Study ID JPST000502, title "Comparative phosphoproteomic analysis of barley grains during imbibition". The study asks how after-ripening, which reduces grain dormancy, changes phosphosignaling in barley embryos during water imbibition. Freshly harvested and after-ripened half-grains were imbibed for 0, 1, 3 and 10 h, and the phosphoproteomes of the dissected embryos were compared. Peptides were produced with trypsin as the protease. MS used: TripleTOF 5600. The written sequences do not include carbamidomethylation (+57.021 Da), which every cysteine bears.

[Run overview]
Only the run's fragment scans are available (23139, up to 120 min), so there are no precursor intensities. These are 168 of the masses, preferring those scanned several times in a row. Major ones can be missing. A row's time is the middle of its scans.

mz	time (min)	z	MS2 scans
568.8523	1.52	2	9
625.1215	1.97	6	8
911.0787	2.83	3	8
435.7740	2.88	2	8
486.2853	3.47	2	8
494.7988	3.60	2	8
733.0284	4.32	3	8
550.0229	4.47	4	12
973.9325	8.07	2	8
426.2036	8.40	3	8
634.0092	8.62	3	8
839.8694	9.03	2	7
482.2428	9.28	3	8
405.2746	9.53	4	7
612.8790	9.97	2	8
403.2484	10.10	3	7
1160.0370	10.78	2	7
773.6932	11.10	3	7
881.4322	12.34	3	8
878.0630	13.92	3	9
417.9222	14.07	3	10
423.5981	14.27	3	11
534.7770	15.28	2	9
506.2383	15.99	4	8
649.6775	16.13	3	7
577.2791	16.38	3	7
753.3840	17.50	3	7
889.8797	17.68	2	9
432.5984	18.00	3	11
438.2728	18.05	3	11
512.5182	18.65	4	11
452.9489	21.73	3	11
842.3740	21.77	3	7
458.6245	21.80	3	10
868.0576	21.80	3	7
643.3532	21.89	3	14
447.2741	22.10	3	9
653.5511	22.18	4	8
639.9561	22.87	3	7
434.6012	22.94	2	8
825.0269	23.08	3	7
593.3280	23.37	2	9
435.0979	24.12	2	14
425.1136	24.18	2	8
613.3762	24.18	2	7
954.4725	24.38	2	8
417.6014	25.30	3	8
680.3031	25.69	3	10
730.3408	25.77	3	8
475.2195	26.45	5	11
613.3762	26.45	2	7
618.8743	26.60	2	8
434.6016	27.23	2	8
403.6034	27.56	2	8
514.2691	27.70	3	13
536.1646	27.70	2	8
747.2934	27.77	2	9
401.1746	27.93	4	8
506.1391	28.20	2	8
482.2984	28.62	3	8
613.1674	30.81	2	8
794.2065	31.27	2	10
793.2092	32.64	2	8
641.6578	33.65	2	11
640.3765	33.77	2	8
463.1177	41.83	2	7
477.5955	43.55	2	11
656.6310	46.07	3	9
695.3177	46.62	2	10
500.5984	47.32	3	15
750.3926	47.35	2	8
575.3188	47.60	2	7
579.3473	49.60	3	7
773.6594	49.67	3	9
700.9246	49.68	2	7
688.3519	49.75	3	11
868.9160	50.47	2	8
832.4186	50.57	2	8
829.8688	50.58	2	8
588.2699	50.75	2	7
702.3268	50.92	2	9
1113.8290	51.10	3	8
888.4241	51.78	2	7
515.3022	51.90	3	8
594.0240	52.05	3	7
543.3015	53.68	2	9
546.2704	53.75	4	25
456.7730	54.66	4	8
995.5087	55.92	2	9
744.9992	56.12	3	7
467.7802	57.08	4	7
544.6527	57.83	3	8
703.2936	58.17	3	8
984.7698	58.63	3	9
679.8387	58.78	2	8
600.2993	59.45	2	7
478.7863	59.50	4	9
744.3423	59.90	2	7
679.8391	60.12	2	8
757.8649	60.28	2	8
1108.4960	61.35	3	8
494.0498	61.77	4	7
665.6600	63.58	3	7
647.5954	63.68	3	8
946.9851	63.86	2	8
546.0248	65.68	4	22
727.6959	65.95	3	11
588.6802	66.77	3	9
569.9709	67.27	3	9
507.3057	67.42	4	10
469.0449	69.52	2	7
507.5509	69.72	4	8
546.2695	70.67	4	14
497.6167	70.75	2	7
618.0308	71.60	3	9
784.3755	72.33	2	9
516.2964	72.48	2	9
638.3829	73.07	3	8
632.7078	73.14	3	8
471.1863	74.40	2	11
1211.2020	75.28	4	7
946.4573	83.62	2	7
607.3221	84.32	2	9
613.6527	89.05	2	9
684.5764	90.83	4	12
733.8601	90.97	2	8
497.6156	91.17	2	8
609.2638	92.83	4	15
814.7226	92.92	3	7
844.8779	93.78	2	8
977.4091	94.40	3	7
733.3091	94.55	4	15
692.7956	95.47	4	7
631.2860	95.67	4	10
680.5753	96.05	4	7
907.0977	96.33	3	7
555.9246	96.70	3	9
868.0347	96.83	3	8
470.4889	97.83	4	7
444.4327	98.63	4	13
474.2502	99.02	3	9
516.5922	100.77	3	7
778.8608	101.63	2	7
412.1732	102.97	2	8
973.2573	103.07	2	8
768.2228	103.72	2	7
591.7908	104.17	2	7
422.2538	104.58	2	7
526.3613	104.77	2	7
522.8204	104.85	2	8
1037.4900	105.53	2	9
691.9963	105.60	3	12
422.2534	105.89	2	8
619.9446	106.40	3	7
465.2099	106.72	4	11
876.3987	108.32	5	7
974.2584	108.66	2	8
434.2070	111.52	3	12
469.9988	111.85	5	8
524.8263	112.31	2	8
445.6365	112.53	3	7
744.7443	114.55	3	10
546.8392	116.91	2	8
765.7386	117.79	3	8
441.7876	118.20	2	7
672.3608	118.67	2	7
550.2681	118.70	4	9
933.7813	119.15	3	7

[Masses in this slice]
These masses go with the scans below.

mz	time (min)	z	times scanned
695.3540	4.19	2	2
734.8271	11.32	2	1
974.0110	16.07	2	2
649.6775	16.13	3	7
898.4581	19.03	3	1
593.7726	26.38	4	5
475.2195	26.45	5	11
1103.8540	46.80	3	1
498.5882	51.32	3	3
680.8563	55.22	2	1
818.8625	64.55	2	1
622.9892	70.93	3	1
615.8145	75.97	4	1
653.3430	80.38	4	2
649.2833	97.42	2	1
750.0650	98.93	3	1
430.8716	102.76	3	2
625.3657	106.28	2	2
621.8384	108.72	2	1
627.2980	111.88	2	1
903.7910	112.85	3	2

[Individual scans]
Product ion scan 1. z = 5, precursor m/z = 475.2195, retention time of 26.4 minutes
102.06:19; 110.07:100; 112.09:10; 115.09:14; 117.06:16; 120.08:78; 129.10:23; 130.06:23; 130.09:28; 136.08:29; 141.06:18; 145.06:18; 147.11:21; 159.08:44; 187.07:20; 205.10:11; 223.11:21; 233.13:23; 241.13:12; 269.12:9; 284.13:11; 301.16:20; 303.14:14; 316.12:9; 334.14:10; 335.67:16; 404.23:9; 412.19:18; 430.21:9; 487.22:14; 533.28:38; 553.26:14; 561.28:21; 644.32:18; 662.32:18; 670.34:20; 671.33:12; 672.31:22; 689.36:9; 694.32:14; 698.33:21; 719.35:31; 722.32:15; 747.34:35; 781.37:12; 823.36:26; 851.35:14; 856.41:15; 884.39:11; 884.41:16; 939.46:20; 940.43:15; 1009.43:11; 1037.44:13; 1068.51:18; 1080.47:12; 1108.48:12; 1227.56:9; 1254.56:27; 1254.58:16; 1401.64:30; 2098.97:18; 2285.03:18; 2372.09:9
Best hit: SGESGRPYHFGEESYREWAK
Match probability: 99%
Fragment ions: 147.11 = y1 +K; 404.23 = y3 +WA; 533.28 = y4 +E; 689.36 = y5 +R; 939.46 = y7 +SY; 1068.51 = y8 +E; 1254.58 = y10 +GE; 1401.64 = y11 +F; 671.33 = y16+++; 2098.97 = y17 +S; 2285.03 = y19 +GE; 145.06 = b2 +SG; 129.10 = y1-H2O; 130.09 = y1-NH3; 117.06 = a2; 301.16 = int(SGR); 316.12 = int(GEE); 334.14 = int(FGE); 430.21 = int(ESGR); 110.07 = imm H; 112.09 = imm R-NH3; 120.08 = imm F; 136.08 = imm Y

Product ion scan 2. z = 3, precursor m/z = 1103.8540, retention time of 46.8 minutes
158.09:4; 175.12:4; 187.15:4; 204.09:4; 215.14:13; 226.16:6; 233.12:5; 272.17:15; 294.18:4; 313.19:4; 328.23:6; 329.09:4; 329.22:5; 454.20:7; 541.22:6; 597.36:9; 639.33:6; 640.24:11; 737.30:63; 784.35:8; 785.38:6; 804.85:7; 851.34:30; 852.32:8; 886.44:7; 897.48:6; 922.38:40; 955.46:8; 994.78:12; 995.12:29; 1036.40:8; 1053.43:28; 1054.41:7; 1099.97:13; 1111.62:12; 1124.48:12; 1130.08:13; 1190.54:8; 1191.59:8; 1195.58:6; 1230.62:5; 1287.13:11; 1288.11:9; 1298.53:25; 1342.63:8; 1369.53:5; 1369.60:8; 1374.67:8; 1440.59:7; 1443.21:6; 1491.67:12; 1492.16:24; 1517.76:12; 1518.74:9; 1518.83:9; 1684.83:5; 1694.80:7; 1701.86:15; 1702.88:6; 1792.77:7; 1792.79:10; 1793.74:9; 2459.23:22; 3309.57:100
Best hit: TLLPATSDSPKPPPDPSPAAASSAMANPSNS[Phospho]PR
Match probability: 90%
Also possible: TLLPATSDSPKPPPDPSPAAASSAMANPS[Phospho]NSPR [10%]
The peaks do not settle the modification site.
Fragment ions under the best match: 175.12 = y1 +R; 272.17 = y2 +P; 640.24 = y5 +SNS[Phospho]; 737.30 = y6 +P; 851.34 = y7 +N; 922.38 = y8 +A; 1053.43 = y9 +M; 1298.53 = y12 +SSA; 1440.59 = y14 +AA; 804.85 = y16++ +PA; 1792.77 = y18 +PS; 1099.97 = y22++; 1491.67 = y30++; 994.78 = y30+++; 215.14 = b2 +TL; 328.23 = b3 +L; 597.36 = b6 +PAT; 886.44 = b9 +SDS; 1111.62 = b11 +PK; 1517.76 = b15; 1701.86 = b17 +PS; 2459.23 = b26; 1287.13 = b27++ +N; 639.33 = y6-H3PO4; 1036.40 = y9-NH3; 1342.63 = y14-H3PO4; 1694.80 = y18-H3PO4; 1684.83 = b17-NH3; 187.15 = a2; 3309.57 = precursor; 226.16 = int(PK); 313.19 = int(SPK); 995.12 = y30+++ isotope

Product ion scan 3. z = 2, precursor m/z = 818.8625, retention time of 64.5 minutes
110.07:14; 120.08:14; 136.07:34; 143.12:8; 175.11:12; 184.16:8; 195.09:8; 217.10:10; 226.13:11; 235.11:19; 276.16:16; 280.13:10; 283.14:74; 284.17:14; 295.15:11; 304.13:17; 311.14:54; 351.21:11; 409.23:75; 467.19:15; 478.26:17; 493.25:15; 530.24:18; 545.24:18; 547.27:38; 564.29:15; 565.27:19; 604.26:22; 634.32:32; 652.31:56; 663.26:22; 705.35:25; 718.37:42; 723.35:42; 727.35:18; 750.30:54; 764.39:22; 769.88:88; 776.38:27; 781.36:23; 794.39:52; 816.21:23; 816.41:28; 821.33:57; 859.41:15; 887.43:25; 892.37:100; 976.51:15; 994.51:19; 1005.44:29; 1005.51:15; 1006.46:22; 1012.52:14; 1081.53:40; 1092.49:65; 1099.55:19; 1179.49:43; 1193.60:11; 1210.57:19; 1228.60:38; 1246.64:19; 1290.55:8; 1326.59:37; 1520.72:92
Best hit: YFFSSLAASSS[Phospho]PHR
Match probability: 95%
Fragment ions: 409.23 = y3 +PHR; 663.26 = y5 +SS[Phospho]; 750.30 = y6 +S; 821.33 = y7 +A; 892.37 = y8 +A; 1005.44 = y9 +L; 1092.49 = y10 +S; 1326.59 = y12 +FS; 311.14 = b2 +YF; 545.24 = b4 +FS; 887.43 = b8; 295.15 = y2-NH3; 478.26 = y4-H3PO4; 565.27 = y5-H3PO4; 652.31 = y6-H3PO4; 723.35 = y7-H3PO4; 794.39 = y8-H3PO4; 994.51 = y10-H3PO4; 1081.53 = y11-H3PO4; 1228.60 = y12-H3PO4; 727.35 = b6-H2O; 283.14 = a2; 769.88 = precursor-H3PO4++; 120.08 = imm F; 136.07 = imm Y

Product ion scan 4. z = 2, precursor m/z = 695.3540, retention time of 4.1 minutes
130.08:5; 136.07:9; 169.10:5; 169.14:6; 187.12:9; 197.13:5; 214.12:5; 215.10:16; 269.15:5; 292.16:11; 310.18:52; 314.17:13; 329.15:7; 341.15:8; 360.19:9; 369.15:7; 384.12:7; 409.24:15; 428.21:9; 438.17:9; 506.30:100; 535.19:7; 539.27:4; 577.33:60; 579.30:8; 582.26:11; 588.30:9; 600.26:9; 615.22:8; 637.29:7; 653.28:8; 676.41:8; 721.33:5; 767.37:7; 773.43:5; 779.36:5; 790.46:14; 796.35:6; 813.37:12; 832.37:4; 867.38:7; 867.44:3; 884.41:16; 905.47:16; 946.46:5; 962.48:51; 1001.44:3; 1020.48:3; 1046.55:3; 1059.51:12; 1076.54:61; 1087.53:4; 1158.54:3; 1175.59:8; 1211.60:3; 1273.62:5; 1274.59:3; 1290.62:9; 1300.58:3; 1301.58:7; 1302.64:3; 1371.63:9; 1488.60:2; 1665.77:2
Best hit: VDVNGDNVAPVYK
Match probability: 99%
Fragment ions: 310.18 = y2 +YK; 409.24 = y3 +V; 506.30 = y4 +P; 577.33 = y5 +A; 676.41 = y6 +V; 790.46 = y7 +N; 905.47 = y8 +D; 962.48 = y9 +G; 1076.54 = y10 +N; 1175.59 = y11 +V; 588.30 = y11++; 1290.62 = y12 +D; 215.10 = b2 +VD; 314.17 = b3 +V; 428.21 = b4 +N; 600.26 = b6 +GD; 813.37 = b8 +NV; 884.41 = b9 +A; 130.08 = y1-NH3; 292.16 = y2-H2O; 773.43 = y7-NH3; 1059.51 = y10-NH3; 579.30 = y11-H2O++; 1273.62 = y12-NH3; 637.29 = y12-NH3++; 582.26 = b6-H2O; 796.35 = b8-NH3; 867.38 = b9-NH3; 169.10 = int(AP); 360.19 = int(PVY); 136.07 = imm Y

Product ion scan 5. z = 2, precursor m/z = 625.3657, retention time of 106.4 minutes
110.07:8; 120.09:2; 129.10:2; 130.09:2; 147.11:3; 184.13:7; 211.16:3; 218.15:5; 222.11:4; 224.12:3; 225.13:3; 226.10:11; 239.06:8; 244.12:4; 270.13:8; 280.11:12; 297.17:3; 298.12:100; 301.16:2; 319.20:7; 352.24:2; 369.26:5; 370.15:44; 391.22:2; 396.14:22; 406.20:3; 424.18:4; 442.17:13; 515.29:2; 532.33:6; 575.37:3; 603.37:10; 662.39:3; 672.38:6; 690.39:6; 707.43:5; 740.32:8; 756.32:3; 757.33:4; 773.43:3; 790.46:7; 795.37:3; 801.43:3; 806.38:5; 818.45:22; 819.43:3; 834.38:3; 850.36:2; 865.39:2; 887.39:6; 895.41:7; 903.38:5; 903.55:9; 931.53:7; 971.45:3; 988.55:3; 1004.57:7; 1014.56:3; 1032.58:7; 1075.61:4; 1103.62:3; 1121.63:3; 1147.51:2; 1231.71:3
Best hit: RVIYASQLTAK
Match probability: 80%
Also possible: RVIYASQITAK [20%]
Leucine and isoleucine cannot be told apart here.
Fragment ions under the best match: 147.11 = y1 +K; 218.15 = y2 +A; 319.20 = y3 +T; 369.26 = b3 +RVI; 532.33 = b4 +Y; 603.37 = b5 +A; 690.39 = b6 +S; 818.45 = b7 +Q; 931.53 = b8 +L; 1032.58 = b9 +T; 1103.62 = b10 +A; 129.10 = y1-H2O; 130.09 = y1-NH3; 1075.61 = y10-H2O; 352.24 = b3-NH3; 515.29 = b4-NH3; 672.38 = b6-H2O; 801.43 = b7-NH3; 1014.56 = b9-H2O; 575.37 = a5; 790.46 = a7

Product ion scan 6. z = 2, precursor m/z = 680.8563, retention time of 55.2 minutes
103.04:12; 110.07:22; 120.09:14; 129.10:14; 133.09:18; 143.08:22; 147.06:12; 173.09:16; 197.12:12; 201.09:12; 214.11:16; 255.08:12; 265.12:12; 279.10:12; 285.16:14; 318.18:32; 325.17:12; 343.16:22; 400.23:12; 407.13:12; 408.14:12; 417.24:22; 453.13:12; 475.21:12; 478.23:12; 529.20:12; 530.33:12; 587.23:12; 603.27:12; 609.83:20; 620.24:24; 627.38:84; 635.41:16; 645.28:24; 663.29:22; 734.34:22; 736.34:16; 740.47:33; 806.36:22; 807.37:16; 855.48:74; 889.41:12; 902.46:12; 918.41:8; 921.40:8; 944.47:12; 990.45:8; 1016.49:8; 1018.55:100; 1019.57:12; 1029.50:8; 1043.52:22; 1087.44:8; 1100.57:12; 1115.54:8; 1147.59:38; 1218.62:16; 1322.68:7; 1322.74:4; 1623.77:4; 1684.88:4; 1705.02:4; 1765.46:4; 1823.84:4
Best hit: AAAEYDLPLVGNK
Match probability: 99%
Fragment ions: 318.18 = y3 +GNK; 417.24 = y4 +V; 530.33 = y5 +L; 627.38 = y6 +P; 740.47 = y7 +L; 855.48 = y8 +D; 1018.55 = y9 +Y; 1147.59 = y10 +E; 1218.62 = y11 +A; 609.83 = y11++; 143.08 = b2 +AA; 214.11 = b3 +A; 343.16 = b4 +E; 734.34 = b7 +YDL; 944.47 = b9 +PL; 1043.52 = b10 +V; 1100.57 = b11 +G; 129.10 = y1-H2O; 279.10 = int(YD); 408.14 = int(EYD)

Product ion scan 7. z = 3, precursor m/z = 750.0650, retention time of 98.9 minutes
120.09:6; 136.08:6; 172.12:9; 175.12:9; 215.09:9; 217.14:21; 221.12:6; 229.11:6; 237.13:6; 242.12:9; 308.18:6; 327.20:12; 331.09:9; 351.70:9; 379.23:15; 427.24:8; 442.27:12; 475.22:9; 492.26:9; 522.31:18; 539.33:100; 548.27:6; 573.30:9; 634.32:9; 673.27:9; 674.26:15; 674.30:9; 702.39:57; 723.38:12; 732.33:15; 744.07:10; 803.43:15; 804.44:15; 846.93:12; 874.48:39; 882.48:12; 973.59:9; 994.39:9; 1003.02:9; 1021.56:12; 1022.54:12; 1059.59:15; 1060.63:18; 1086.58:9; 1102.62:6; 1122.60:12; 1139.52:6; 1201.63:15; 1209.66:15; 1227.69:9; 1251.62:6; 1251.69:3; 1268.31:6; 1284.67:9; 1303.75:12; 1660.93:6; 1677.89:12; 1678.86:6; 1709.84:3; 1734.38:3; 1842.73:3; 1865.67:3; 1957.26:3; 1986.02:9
Best hit: MIPTKPMVVETFATYPPLGR
Match probability: 99%
Fragment ions: 175.12 = y1 +R; 442.27 = y4 +PLG; 539.33 = y5 +P; 702.39 = y6 +Y; 351.70 = y6++; 803.43 = y7 +T; 874.48 = y8 +A; 1021.56 = y9 +F; 1122.60 = y10 +T; 1251.62 = y11 +E; 1677.89 = y15; 723.38 = b13++; 1709.84 = b15 +TY; 522.31 = y5-NH3; 1986.02 = y18-H2O; 846.93 = b15-NH3++; 217.14 = a2; 744.07 = precursor-H2O+++; 327.20 = int(PTK); 136.08 = imm Y

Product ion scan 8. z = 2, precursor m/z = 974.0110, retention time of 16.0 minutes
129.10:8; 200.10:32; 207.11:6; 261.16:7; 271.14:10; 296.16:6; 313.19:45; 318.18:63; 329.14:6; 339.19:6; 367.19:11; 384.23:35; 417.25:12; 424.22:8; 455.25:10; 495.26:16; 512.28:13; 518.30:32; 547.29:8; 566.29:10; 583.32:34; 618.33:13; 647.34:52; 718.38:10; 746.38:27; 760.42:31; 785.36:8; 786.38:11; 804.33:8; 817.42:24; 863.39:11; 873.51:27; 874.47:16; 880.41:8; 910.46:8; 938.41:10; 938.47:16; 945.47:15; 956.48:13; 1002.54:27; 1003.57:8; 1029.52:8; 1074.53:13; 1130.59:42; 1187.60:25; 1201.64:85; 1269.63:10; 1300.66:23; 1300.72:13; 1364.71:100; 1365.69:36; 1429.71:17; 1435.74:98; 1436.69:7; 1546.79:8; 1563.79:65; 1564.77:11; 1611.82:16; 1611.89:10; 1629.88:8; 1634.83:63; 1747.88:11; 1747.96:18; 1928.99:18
Best hit: AQLAQAYAQELLETVGNK
Match probability: 99%
Fragment ions: 261.16 = y2 +NK; 318.18 = y3 +G; 417.25 = y4 +V; 518.30 = y5 +T; 647.34 = y6 +E; 760.42 = y7 +L; 873.51 = y8 +L; 1002.54 = y9 +E; 1130.59 = y10 +Q; 1201.64 = y11 +A; 1364.71 = y12 +Y; 1435.74 = y13 +A; 718.38 = y13++; 1563.79 = y14 +Q; 1634.83 = y15 +A; 874.47 = y16++ +L; 200.10 = b2 +AQ; 313.19 = b3 +L; 384.23 = b4 +A; 512.28 = b5 +Q; 583.32 = b6 +A; 746.38 = b7 +Y; 817.42 = b8 +A; 945.47 = b9 +Q; 1074.53 = b10 +E; 1187.60 = b11 +L; 1429.71 = b13 +LE; 1629.88 = b15 +TV; 1546.79 = y14-NH3; 296.16 = b3-NH3; 367.19 = b4-NH3; 495.26 = b5-NH3; 566.29 = b6-NH3; 1611.82 = b15-H2O; 271.14 = int(AQA)

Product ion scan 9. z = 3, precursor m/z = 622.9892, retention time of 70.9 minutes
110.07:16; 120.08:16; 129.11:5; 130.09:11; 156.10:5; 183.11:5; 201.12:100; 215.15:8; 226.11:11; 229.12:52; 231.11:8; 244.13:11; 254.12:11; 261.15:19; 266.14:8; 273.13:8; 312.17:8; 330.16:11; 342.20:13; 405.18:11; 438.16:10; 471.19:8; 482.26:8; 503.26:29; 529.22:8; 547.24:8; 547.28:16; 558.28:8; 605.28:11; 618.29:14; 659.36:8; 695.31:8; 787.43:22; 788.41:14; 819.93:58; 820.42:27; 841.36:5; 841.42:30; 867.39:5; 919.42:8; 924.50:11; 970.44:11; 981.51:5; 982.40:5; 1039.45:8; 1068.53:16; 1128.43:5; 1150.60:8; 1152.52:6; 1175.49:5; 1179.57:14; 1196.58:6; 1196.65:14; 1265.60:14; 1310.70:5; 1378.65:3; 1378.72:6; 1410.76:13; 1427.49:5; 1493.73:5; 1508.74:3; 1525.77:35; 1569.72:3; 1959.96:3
Best hit: DIIDTLQSGHQDGLLNK
Match probability: 99%
Fragment ions: 261.15 = y2 +NK; 659.36 = y6; 787.43 = y7 +Q; 924.50 = y8 +H; 981.51 = y9 +G; 1068.53 = y10 +S; 1196.58 = y11 +Q; 1410.76 = y13 +TL; 1525.77 = y14 +D; 819.93 = y15++ +I; 229.12 = b2 +DI; 342.20 = b3 +I; 558.28 = b5 +DT; 1493.73 = b14; 244.13 = y2-NH3; 482.26 = y9-H2O++; 1179.57 = y11-NH3; 1508.74 = y14-NH3; 201.12 = a2; 110.07 = imm H

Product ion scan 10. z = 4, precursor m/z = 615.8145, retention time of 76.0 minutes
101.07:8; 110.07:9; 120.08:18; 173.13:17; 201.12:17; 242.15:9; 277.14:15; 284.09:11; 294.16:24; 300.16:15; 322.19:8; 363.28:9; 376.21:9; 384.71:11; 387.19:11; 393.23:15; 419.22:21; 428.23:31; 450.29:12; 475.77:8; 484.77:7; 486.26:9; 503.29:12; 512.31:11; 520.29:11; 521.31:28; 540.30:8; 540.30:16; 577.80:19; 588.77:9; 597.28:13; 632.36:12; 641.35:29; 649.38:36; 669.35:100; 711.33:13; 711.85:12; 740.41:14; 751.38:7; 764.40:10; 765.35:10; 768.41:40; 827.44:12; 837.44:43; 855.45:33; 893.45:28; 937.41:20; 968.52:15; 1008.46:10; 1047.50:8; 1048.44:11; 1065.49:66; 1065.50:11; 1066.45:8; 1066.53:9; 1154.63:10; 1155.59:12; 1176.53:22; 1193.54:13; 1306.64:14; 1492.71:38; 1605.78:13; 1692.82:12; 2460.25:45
Best hit: HRVFEVSLADLQGDEDQAFRK
Match probability: 99%
Fragment ions: 450.29 = y3 +FRK; 521.31 = y4 +A; 649.38 = y5 +Q; 764.40 = y6 +D; 893.45 = y7 +E; 1008.46 = y8 +D; 1065.49 = y9 +G; 1193.54 = y10 +Q; 597.28 = y10++; 1306.64 = y11 +L; 711.33 = y12++ +D; 1492.71 = y13 +A; 1605.78 = y14 +L; 1692.82 = y15 +S; 294.16 = b2 +HR; 393.23 = b3 +V; 540.30 = b4 +F; 669.35 = b5 +E; 768.41 = b6 +V; 384.71 = b6++; 855.45 = b7 +S; 428.23 = b7++; 968.52 = b8 +L; 484.77 = b8++; 520.29 = b9++ +A; 577.80 = b10++ +D; 632.36 = y5-NH3; 1047.50 = y9-H2O; 1176.53 = y10-NH3; 588.77 = y10-NH3++; 277.14 = b2-NH3; 376.21 = b3-NH3; 751.38 = b6-NH3; 837.44 = b7-H2O; 419.22 = b7-H2O++; 475.77 = b8-H2O++; 512.31 = a4; 641.35 = a5; 740.41 = a6; 173.13 = int(SL-CO); 201.12 = int(SL); 242.15 = int(LQ); 300.16 = int(LAD); 387.19 = int(SLAD); 101.07 = imm Q; 110.07 = imm H; 120.08 = imm F

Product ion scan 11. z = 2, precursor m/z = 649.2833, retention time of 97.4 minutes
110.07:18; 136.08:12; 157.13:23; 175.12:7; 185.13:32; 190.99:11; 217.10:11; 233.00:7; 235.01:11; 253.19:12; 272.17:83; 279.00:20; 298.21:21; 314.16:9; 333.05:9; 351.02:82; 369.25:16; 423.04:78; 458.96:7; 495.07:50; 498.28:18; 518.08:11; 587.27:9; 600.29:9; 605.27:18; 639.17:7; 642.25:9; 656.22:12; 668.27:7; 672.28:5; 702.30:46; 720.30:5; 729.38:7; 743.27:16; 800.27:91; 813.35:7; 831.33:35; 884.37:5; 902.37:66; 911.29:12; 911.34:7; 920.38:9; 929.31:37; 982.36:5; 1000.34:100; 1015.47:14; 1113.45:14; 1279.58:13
Best hit: ALIAEGSCGS[Phospho]PR
Match probability: 98%
Fragment ions: 175.12 = y1 +R; 272.17 = y2 +P; 656.22 = y5 +CGS[Phospho]; 800.27 = y7 +GS; 929.31 = y8 +E; 1000.34 = y9 +A; 1113.45 = y10 +I; 185.13 = b2 +AL; 298.21 = b3 +I; 369.25 = b4 +A; 702.30 = y7-H3PO4; 831.33 = y8-H3PO4; 911.29 = y8-H2O; 902.37 = y9-H3PO4; 982.36 = y9-H2O; 1015.47 = y10-H3PO4; 157.13 = a2; 600.29 = precursor-H3PO4++

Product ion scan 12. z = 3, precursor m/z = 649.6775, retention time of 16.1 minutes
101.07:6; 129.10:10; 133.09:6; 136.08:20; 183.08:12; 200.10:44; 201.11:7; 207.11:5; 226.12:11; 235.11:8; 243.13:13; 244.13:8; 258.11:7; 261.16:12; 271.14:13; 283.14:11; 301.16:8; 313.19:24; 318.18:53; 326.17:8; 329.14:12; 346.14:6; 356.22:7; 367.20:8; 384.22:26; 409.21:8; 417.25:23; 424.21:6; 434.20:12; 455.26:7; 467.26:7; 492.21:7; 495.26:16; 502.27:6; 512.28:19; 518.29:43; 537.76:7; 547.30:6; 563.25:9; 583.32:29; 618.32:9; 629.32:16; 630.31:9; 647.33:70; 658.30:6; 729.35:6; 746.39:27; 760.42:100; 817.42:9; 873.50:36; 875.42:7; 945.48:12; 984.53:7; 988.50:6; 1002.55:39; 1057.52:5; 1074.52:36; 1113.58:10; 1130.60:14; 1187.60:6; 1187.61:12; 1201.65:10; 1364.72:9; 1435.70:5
Same neutral mass as scan 8, in a different charge state and at about the same time. Shared peaks include that scan's y5, y6, y7, y8, y9, y10, y11 and y12.
Best hit: AQLAQAYAQELLETVGNK
Match probability: 99%
Fragment ions: 261.16 = y2 +NK; 318.18 = y3 +G; 417.25 = y4 +V; 518.29 = y5 +T; 647.33 = y6 +E; 760.42 = y7 +L; 873.50 = y8 +L; 1002.55 = y9 +E; 1130.60 = y10 +Q; 1201.65 = y11 +A; 1364.72 = y12 +Y; 200.10 = b2 +AQ; 313.19 = b3 +L; 384.22 = b4 +A; 512.28 = b5 +Q; 583.32 = b6 +A; 746.39 = b7 +Y; 817.42 = b8 +A; 945.48 = b9 +Q; 1074.52 = b10 +E; 1187.60 = b11 +L; 129.10 = y1-H2O; 244.13 = y2-NH3; 629.32 = y6-H2O; 630.31 = y6-NH3; 984.53 = y9-H2O; 1113.58 = y10-NH3; 183.08 = b2-NH3; 367.20 = b4-NH3; 495.26 = b5-NH3; 729.35 = b7-NH3; 207.11 = int(AY-CO); 235.11 = int(AY); 243.13 = int(EL); 271.14 = int(AQA); 329.14 = int(AQE); 356.22 = int(ELL); 434.20 = int(AQAY); 492.21 = int(YAQE); 136.08 = imm Y

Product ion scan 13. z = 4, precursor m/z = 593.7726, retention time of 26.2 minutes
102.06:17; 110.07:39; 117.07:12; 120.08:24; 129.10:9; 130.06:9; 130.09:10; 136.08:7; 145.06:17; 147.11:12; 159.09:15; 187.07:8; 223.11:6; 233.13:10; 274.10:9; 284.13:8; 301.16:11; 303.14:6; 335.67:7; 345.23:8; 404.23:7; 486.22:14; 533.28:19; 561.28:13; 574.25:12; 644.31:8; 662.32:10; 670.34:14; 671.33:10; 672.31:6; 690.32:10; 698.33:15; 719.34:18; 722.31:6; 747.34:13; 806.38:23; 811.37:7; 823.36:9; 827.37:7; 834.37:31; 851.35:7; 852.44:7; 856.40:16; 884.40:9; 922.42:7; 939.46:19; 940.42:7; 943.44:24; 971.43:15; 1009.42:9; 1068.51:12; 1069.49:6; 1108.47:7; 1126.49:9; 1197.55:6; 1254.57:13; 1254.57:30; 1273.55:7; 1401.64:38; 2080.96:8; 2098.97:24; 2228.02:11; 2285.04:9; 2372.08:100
The same neutral mass as scan 1, at another charge and at about the same time. Recurring here: scan 1's y3, y7, y8, y10, y11, y16+++, y17 and y19.
Best hit: SGESGRPYHFGEESYREWAK
Match probability: 99%
Fragment ions: 147.11 = y1 +K; 404.23 = y3 +WA; 852.44 = y6 +YRE; 939.46 = y7 +S; 1068.51 = y8 +E; 1197.55 = y9 +E; 1254.57 = y10 +G; 1401.64 = y11 +F; 671.33 = y16+++; 2098.97 = y17 +S; 2228.02 = y18 +E; 2285.04 = y19 +G; 145.06 = b2 +SG; 274.10 = b3 +E; 574.25 = b6 +SGR; 834.37 = b8 +PY; 971.43 = b9 +H; 486.22 = b9++; 129.10 = y1-H2O; 130.09 = y1-NH3; 2080.96 = y17-H2O; 117.07 = a2; 806.38 = a8; 943.44 = a9; 2372.08 = precursor; 301.16 = int(SGR); 102.06 = imm E; 110.07 = imm H; 120.08 = imm F; 136.08 = imm Y

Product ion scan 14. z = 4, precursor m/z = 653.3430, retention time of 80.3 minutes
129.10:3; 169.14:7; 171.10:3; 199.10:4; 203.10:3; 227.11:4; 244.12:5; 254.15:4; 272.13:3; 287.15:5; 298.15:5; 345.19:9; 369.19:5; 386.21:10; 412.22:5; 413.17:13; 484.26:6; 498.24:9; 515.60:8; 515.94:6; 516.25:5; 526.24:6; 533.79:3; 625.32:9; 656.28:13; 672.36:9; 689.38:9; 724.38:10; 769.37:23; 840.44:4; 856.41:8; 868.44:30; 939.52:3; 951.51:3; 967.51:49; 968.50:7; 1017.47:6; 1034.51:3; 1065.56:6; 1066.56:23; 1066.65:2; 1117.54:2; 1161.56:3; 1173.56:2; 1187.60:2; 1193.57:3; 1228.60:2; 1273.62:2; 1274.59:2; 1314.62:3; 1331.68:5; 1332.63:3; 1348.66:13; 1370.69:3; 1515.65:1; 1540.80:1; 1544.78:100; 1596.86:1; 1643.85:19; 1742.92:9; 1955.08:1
Best hit: DKPEADIVVVPVGSAVTEDFRPNR
Match probability: 90%
Fragment ions: 386.21 = y3 +PNR; 689.38 = y5 +FR; 345.19 = y5++; 1034.51 = y8 +TED; 1348.66 = y12; 1544.78 = y14 +PV; 515.60 = y14+++; 1643.85 = y15 +V; 1742.92 = y16 +V; 1955.08 = y18 +IV; 244.12 = b2 +DK; 656.28 = b6; 769.37 = b7 +I; 868.44 = b8 +V; 967.51 = b9 +V; 484.26 = b9++; 1066.56 = b10 +V; 533.79 = b10++; 272.13 = y2-NH3; 369.19 = y3-NH3; 672.36 = y5-NH3; 1017.47 = y8-NH3; 1187.60 = y10-NH3; 1273.62 = y11-H2O; 1274.59 = y11-NH3; 840.44 = a8; 939.52 = a9; 413.17 = int(PEAD); 516.25 = int(DFRP); 625.32 = int(PEADIV)

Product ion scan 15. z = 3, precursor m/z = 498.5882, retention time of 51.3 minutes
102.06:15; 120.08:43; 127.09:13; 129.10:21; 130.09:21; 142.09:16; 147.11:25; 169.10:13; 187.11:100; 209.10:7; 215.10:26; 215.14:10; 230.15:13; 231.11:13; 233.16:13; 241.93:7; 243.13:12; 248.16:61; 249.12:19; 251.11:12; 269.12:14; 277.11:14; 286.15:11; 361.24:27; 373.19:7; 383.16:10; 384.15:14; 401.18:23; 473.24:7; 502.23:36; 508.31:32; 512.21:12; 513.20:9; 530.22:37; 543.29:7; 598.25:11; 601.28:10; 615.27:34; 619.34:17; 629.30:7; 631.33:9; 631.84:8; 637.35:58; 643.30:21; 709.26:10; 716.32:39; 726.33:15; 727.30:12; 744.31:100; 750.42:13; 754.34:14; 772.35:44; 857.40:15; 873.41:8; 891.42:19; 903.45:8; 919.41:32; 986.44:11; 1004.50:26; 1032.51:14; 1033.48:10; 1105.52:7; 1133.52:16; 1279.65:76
Best hit: DVERDEIEFITK
Match probability: 99%
Fragment ions: 147.11 = y1 +K; 248.16 = y2 +T; 361.24 = y3 +I; 508.31 = y4 +F; 637.35 = y5 +E; 1279.65 = y10; 215.10 = b2 +DV; 615.27 = b5 +ERD; 744.31 = b6 +E; 857.40 = b7 +I; 986.44 = b8 +E; 1133.52 = b9 +F; 129.10 = y1-H2O; 130.09 = y1-NH3; 230.15 = y2-H2O; 619.34 = y5-H2O; 631.33 = y10-H2O++; 598.25 = b5-NH3; 727.30 = b6-NH3; 187.11 = a2; 716.32 = a6; 1105.52 = a9; 215.14 = int(IT); 243.13 = int(EI); 286.15 = int(ER); 383.16 = int(ERD-H2O); 401.18 = int(ERD); 530.22 = int(ERDE); 102.06 = imm E; 120.08 = imm F

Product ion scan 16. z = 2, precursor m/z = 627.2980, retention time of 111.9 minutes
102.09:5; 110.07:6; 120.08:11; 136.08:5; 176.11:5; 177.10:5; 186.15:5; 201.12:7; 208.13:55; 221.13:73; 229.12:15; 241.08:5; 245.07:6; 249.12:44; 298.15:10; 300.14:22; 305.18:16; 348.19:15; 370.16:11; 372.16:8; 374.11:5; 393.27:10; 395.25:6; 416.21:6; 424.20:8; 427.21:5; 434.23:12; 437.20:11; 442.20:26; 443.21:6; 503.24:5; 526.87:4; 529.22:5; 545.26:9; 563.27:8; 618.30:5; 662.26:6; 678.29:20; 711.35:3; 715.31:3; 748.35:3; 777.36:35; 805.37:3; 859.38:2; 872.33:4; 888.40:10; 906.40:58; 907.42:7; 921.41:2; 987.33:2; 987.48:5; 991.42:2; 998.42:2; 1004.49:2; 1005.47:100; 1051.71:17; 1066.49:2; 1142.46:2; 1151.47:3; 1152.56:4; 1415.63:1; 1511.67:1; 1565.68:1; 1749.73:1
Best hit: TFVEVDEEGTK
Match probability: 99%
Fragment ions: 305.18 = y3 +GTK; 434.23 = y4 +E; 563.27 = y5 +E; 678.29 = y6 +D; 777.36 = y7 +V; 906.40 = y8 +E; 1005.47 = y9 +V; 503.24 = y9++; 1152.56 = y10 +F; 249.12 = b2 +TF; 348.19 = b3 +V; 416.21 = y4-H2O; 545.26 = y5-H2O; 888.40 = y8-H2O; 987.48 = y9-H2O; 221.13 = a2; 618.30 = precursor-H2O++; 229.12 = int(VE); 443.21 = int(VEVD); 120.08 = imm F

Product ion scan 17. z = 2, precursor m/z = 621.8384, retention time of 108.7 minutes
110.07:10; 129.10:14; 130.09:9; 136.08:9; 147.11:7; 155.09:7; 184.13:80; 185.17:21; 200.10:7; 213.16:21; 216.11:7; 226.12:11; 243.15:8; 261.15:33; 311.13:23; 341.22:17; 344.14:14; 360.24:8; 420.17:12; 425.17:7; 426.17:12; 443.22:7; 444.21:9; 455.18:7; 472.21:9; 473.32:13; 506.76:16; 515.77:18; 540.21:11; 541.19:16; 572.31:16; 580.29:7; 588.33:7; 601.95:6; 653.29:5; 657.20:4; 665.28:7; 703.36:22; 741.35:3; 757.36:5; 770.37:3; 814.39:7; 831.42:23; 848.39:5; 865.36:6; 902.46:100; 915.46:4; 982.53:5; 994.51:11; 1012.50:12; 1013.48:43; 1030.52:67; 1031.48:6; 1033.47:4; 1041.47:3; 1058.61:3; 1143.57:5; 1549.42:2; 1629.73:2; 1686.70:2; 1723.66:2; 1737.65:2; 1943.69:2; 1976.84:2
Best hit: VLQAQDDLVNK
Match probability: 99%
Fragment ions: 147.11 = y1 +K; 473.32 = y4 +LVN; 588.33 = y5 +D; 703.36 = y6 +D; 831.42 = y7 +Q; 902.46 = y8 +A; 1030.52 = y9 +Q; 515.77 = y9++; 572.31 = y10++ +L; 213.16 = b2 +VL; 341.22 = b3 +Q; 770.37 = b7; 982.53 = b9 +LV; 129.10 = y1-H2O; 130.09 = y1-NH3; 814.39 = y7-NH3; 443.22 = y8-NH3++; 1012.50 = y9-H2O; 1013.48 = y9-NH3; 506.76 = y9-H2O++; 185.17 = a2; 472.21 = int(QDDL)

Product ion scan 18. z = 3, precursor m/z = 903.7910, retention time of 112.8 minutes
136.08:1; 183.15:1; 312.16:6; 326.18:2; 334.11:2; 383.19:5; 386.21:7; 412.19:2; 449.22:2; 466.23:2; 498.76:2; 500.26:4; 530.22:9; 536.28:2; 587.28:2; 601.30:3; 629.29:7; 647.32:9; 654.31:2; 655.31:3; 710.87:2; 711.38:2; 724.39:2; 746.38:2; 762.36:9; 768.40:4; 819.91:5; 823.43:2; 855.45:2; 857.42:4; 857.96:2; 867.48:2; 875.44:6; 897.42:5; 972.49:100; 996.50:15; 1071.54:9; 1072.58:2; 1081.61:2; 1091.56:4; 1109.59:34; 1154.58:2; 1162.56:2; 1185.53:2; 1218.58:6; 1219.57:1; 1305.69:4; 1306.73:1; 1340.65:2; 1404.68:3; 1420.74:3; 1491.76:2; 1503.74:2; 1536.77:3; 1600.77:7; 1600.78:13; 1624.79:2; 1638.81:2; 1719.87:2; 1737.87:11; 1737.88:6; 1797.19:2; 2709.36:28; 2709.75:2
Best hit: DKPDAQIEVIPVDAM[Oxidation]VPLDFNPNR
Match probability: 99%
Fragment ions: 386.21 = y3 +PNR; 500.26 = y4 +N; 647.32 = y5 +F; 762.36 = y6 +D; 875.44 = y7 +L; 972.49 = y8 +P; 1071.54 = y9 +V; 536.28 = y9++; 1218.58 = y10 +M[Oxidation]; 1404.68 = y12 +DA; 1503.74 = y13 +V; 1600.78 = y14 +P; 857.42 = y15++ +I; 655.31 = b6; 768.40 = b7 +I; 897.42 = b8 +E; 449.22 = b8++; 996.50 = b9 +V; 498.76 = b9++; 1109.59 = b10 +I; 1305.69 = b12 +PV; 1420.74 = b13 +D; 710.87 = b13++; 1491.76 = b14 +A; 746.38 = b14++; 1638.81 = b15 +M[Oxidation]; 819.91 = b15++; 1737.87 = b16 +V; 1162.56 = b21++; 601.30 = y10-NH3++; 1091.56 = b10-H2O; 1719.87 = b16-H2O; 2709.36 = precursor; 312.16 = int(PVD); 587.28 = int(PLDFN); 654.31 = int(PDAQIE)

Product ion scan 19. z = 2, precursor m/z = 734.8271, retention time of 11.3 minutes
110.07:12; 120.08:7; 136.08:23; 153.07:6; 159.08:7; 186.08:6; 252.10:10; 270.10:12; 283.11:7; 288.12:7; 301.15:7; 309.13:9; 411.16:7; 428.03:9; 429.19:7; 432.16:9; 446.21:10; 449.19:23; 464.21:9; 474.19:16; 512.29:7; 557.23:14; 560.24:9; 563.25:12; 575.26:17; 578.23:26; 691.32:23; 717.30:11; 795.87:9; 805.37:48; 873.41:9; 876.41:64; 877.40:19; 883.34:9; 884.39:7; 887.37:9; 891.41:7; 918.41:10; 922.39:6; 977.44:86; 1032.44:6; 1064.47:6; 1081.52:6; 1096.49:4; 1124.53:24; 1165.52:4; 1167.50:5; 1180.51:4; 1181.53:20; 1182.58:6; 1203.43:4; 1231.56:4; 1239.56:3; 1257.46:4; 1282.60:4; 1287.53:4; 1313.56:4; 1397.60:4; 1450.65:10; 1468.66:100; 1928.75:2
Best hit: EGTGFTANLECNR
Match probability: 99%
Fragment ions: 449.19 = y3 +CNR; 578.23 = y4 +E; 691.32 = y5 +L; 805.37 = y6 +N; 876.41 = y7 +A; 977.44 = y8 +T; 1124.53 = y9 +F; 1181.53 = y10 +G; 1282.60 = y11 +T; 288.12 = b3 +EGT; 891.41 = b9; 1180.51 = b11 +EC; 432.16 = y3-NH3; 270.10 = b3-H2O; 575.26 = b6-H2O; 873.41 = b9-H2O; 1468.66 = precursor; 120.08 = imm F

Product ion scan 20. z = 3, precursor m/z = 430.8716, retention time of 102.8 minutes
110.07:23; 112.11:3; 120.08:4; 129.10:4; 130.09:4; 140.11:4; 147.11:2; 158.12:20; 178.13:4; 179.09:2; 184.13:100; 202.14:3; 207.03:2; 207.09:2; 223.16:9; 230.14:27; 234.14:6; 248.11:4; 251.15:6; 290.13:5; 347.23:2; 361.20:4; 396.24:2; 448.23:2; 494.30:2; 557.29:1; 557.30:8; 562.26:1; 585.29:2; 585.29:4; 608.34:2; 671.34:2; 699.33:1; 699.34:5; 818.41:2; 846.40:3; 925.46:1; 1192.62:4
Best hit: HIQS[Phospho]HNFLSK
Match probability: 99%
Fragment ions: 147.11 = y1 +K; 347.23 = y3 +LS; 494.30 = y4 +F; 608.34 = y5 +N; 251.15 = b2 +HI; 129.10 = y1-H2O; 130.09 = y1-NH3; 361.20 = b3-H2O; 448.23 = b4-H3PO4; 585.29 = b5-H3PO4; 699.33 = b6-H3PO4; 846.40 = b7-H3PO4; 223.16 = a2; 110.07 = imm H; 120.08 = imm F

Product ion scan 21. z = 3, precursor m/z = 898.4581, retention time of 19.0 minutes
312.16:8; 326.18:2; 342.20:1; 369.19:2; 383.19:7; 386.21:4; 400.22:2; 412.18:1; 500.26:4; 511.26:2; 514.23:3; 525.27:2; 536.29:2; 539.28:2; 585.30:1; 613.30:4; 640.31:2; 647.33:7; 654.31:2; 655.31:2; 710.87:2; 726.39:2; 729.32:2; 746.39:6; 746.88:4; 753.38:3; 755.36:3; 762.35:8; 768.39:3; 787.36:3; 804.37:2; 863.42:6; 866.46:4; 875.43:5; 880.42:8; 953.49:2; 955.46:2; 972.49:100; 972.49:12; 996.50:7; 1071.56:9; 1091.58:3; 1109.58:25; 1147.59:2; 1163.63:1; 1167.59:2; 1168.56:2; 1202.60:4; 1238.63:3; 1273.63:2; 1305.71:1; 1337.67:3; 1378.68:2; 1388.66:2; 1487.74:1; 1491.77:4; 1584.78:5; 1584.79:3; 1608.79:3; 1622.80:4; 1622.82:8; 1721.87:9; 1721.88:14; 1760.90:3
Relative to scan 18, this peptide measures about 16.00 Da lighter. Recurring here: that scan's y3, y4, y5, y6, y7, y8, y9 and y9++. Moved by the same mass: scan 18's b15 to 1622.80, b16 to 1721.88, y10 to 1202.60, y12 to 1388.66, y13 to 1487.74.
Best hit: DKPDAQIEVIPVDAMVPLDFNPNR
Match probability: 99%
Fragment ions: 386.21 = y3 +PNR; 500.26 = y4 +N; 647.33 = y5 +F; 762.35 = y6 +D; 875.43 = y7 +L; 972.49 = y8 +P; 1071.56 = y9 +V; 536.29 = y9++; 1202.60 = y10 +M; 1273.63 = y11 +A; 1388.66 = y12 +D; 1487.74 = y13 +V; 1584.78 = y14 +P; 655.31 = b6; 768.39 = b7 +I; 996.50 = b9 +EV; 1109.58 = b10 +I; 1305.71 = b12 +PV; 710.87 = b13++ +D; 1491.77 = b14 +A; 746.39 = b14++; 1622.80 = b15 +M; 1721.88 = b16 +V; 369.19 = y3-NH3; 955.46 = y8-NH3; 1168.56 = y21-NH3++; 1091.58 = b10-H2O; 312.16 = int(PVD); 342.20 = int(IEV); 383.19 = int(PVDA); 412.18 = int(PDAQ); 514.23 = int(PVDAM); 525.27 = int(PDAQI); 613.30 = int(PVDAMV); 654.31 = int(PDAQIE)

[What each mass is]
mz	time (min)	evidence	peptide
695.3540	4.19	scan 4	VDVNGDNVAPVYK
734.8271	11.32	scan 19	EGTGFTANLECNR
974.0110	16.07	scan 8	AQLAQAYAQELLETVGNK
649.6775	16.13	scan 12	AQLAQAYAQELLETVGNK
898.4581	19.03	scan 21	DKPDAQIEVIPVDAMVPLDFNPNR
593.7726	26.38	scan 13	SGESGRPYHFGEESYREWAK
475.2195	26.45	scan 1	SGESGRPYHFGEESYREWAK
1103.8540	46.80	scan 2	TLLPATSDSPKPPPDPSPAAASSAMANPSNS[Phospho]PR (site uncertain)
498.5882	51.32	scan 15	DVERDEIEFITK
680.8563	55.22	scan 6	AAAEYDLPLVGNK
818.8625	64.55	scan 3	YFFSSLAASSS[Phospho]PHR
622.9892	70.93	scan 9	DIIDTLQSGHQDGLLNK
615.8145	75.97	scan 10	HRVFEVSLADLQGDEDQAFRK
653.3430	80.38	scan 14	DKPEADIVVVPVGSAVTEDFRPNR
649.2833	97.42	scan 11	ALIAEGSCGS[Phospho]PR
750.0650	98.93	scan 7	MIPTKPMVVETFATYPPLGR
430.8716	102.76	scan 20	HIQS[Phospho]HNFLSK
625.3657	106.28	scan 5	RVIYASQLTAK (I or L uncertain)
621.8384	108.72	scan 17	VLQAQDDLVNK
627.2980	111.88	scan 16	TFVEVDEEGTK
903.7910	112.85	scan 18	DKPDAQIEVIPVDAM[Oxidation]VPLDFNPNR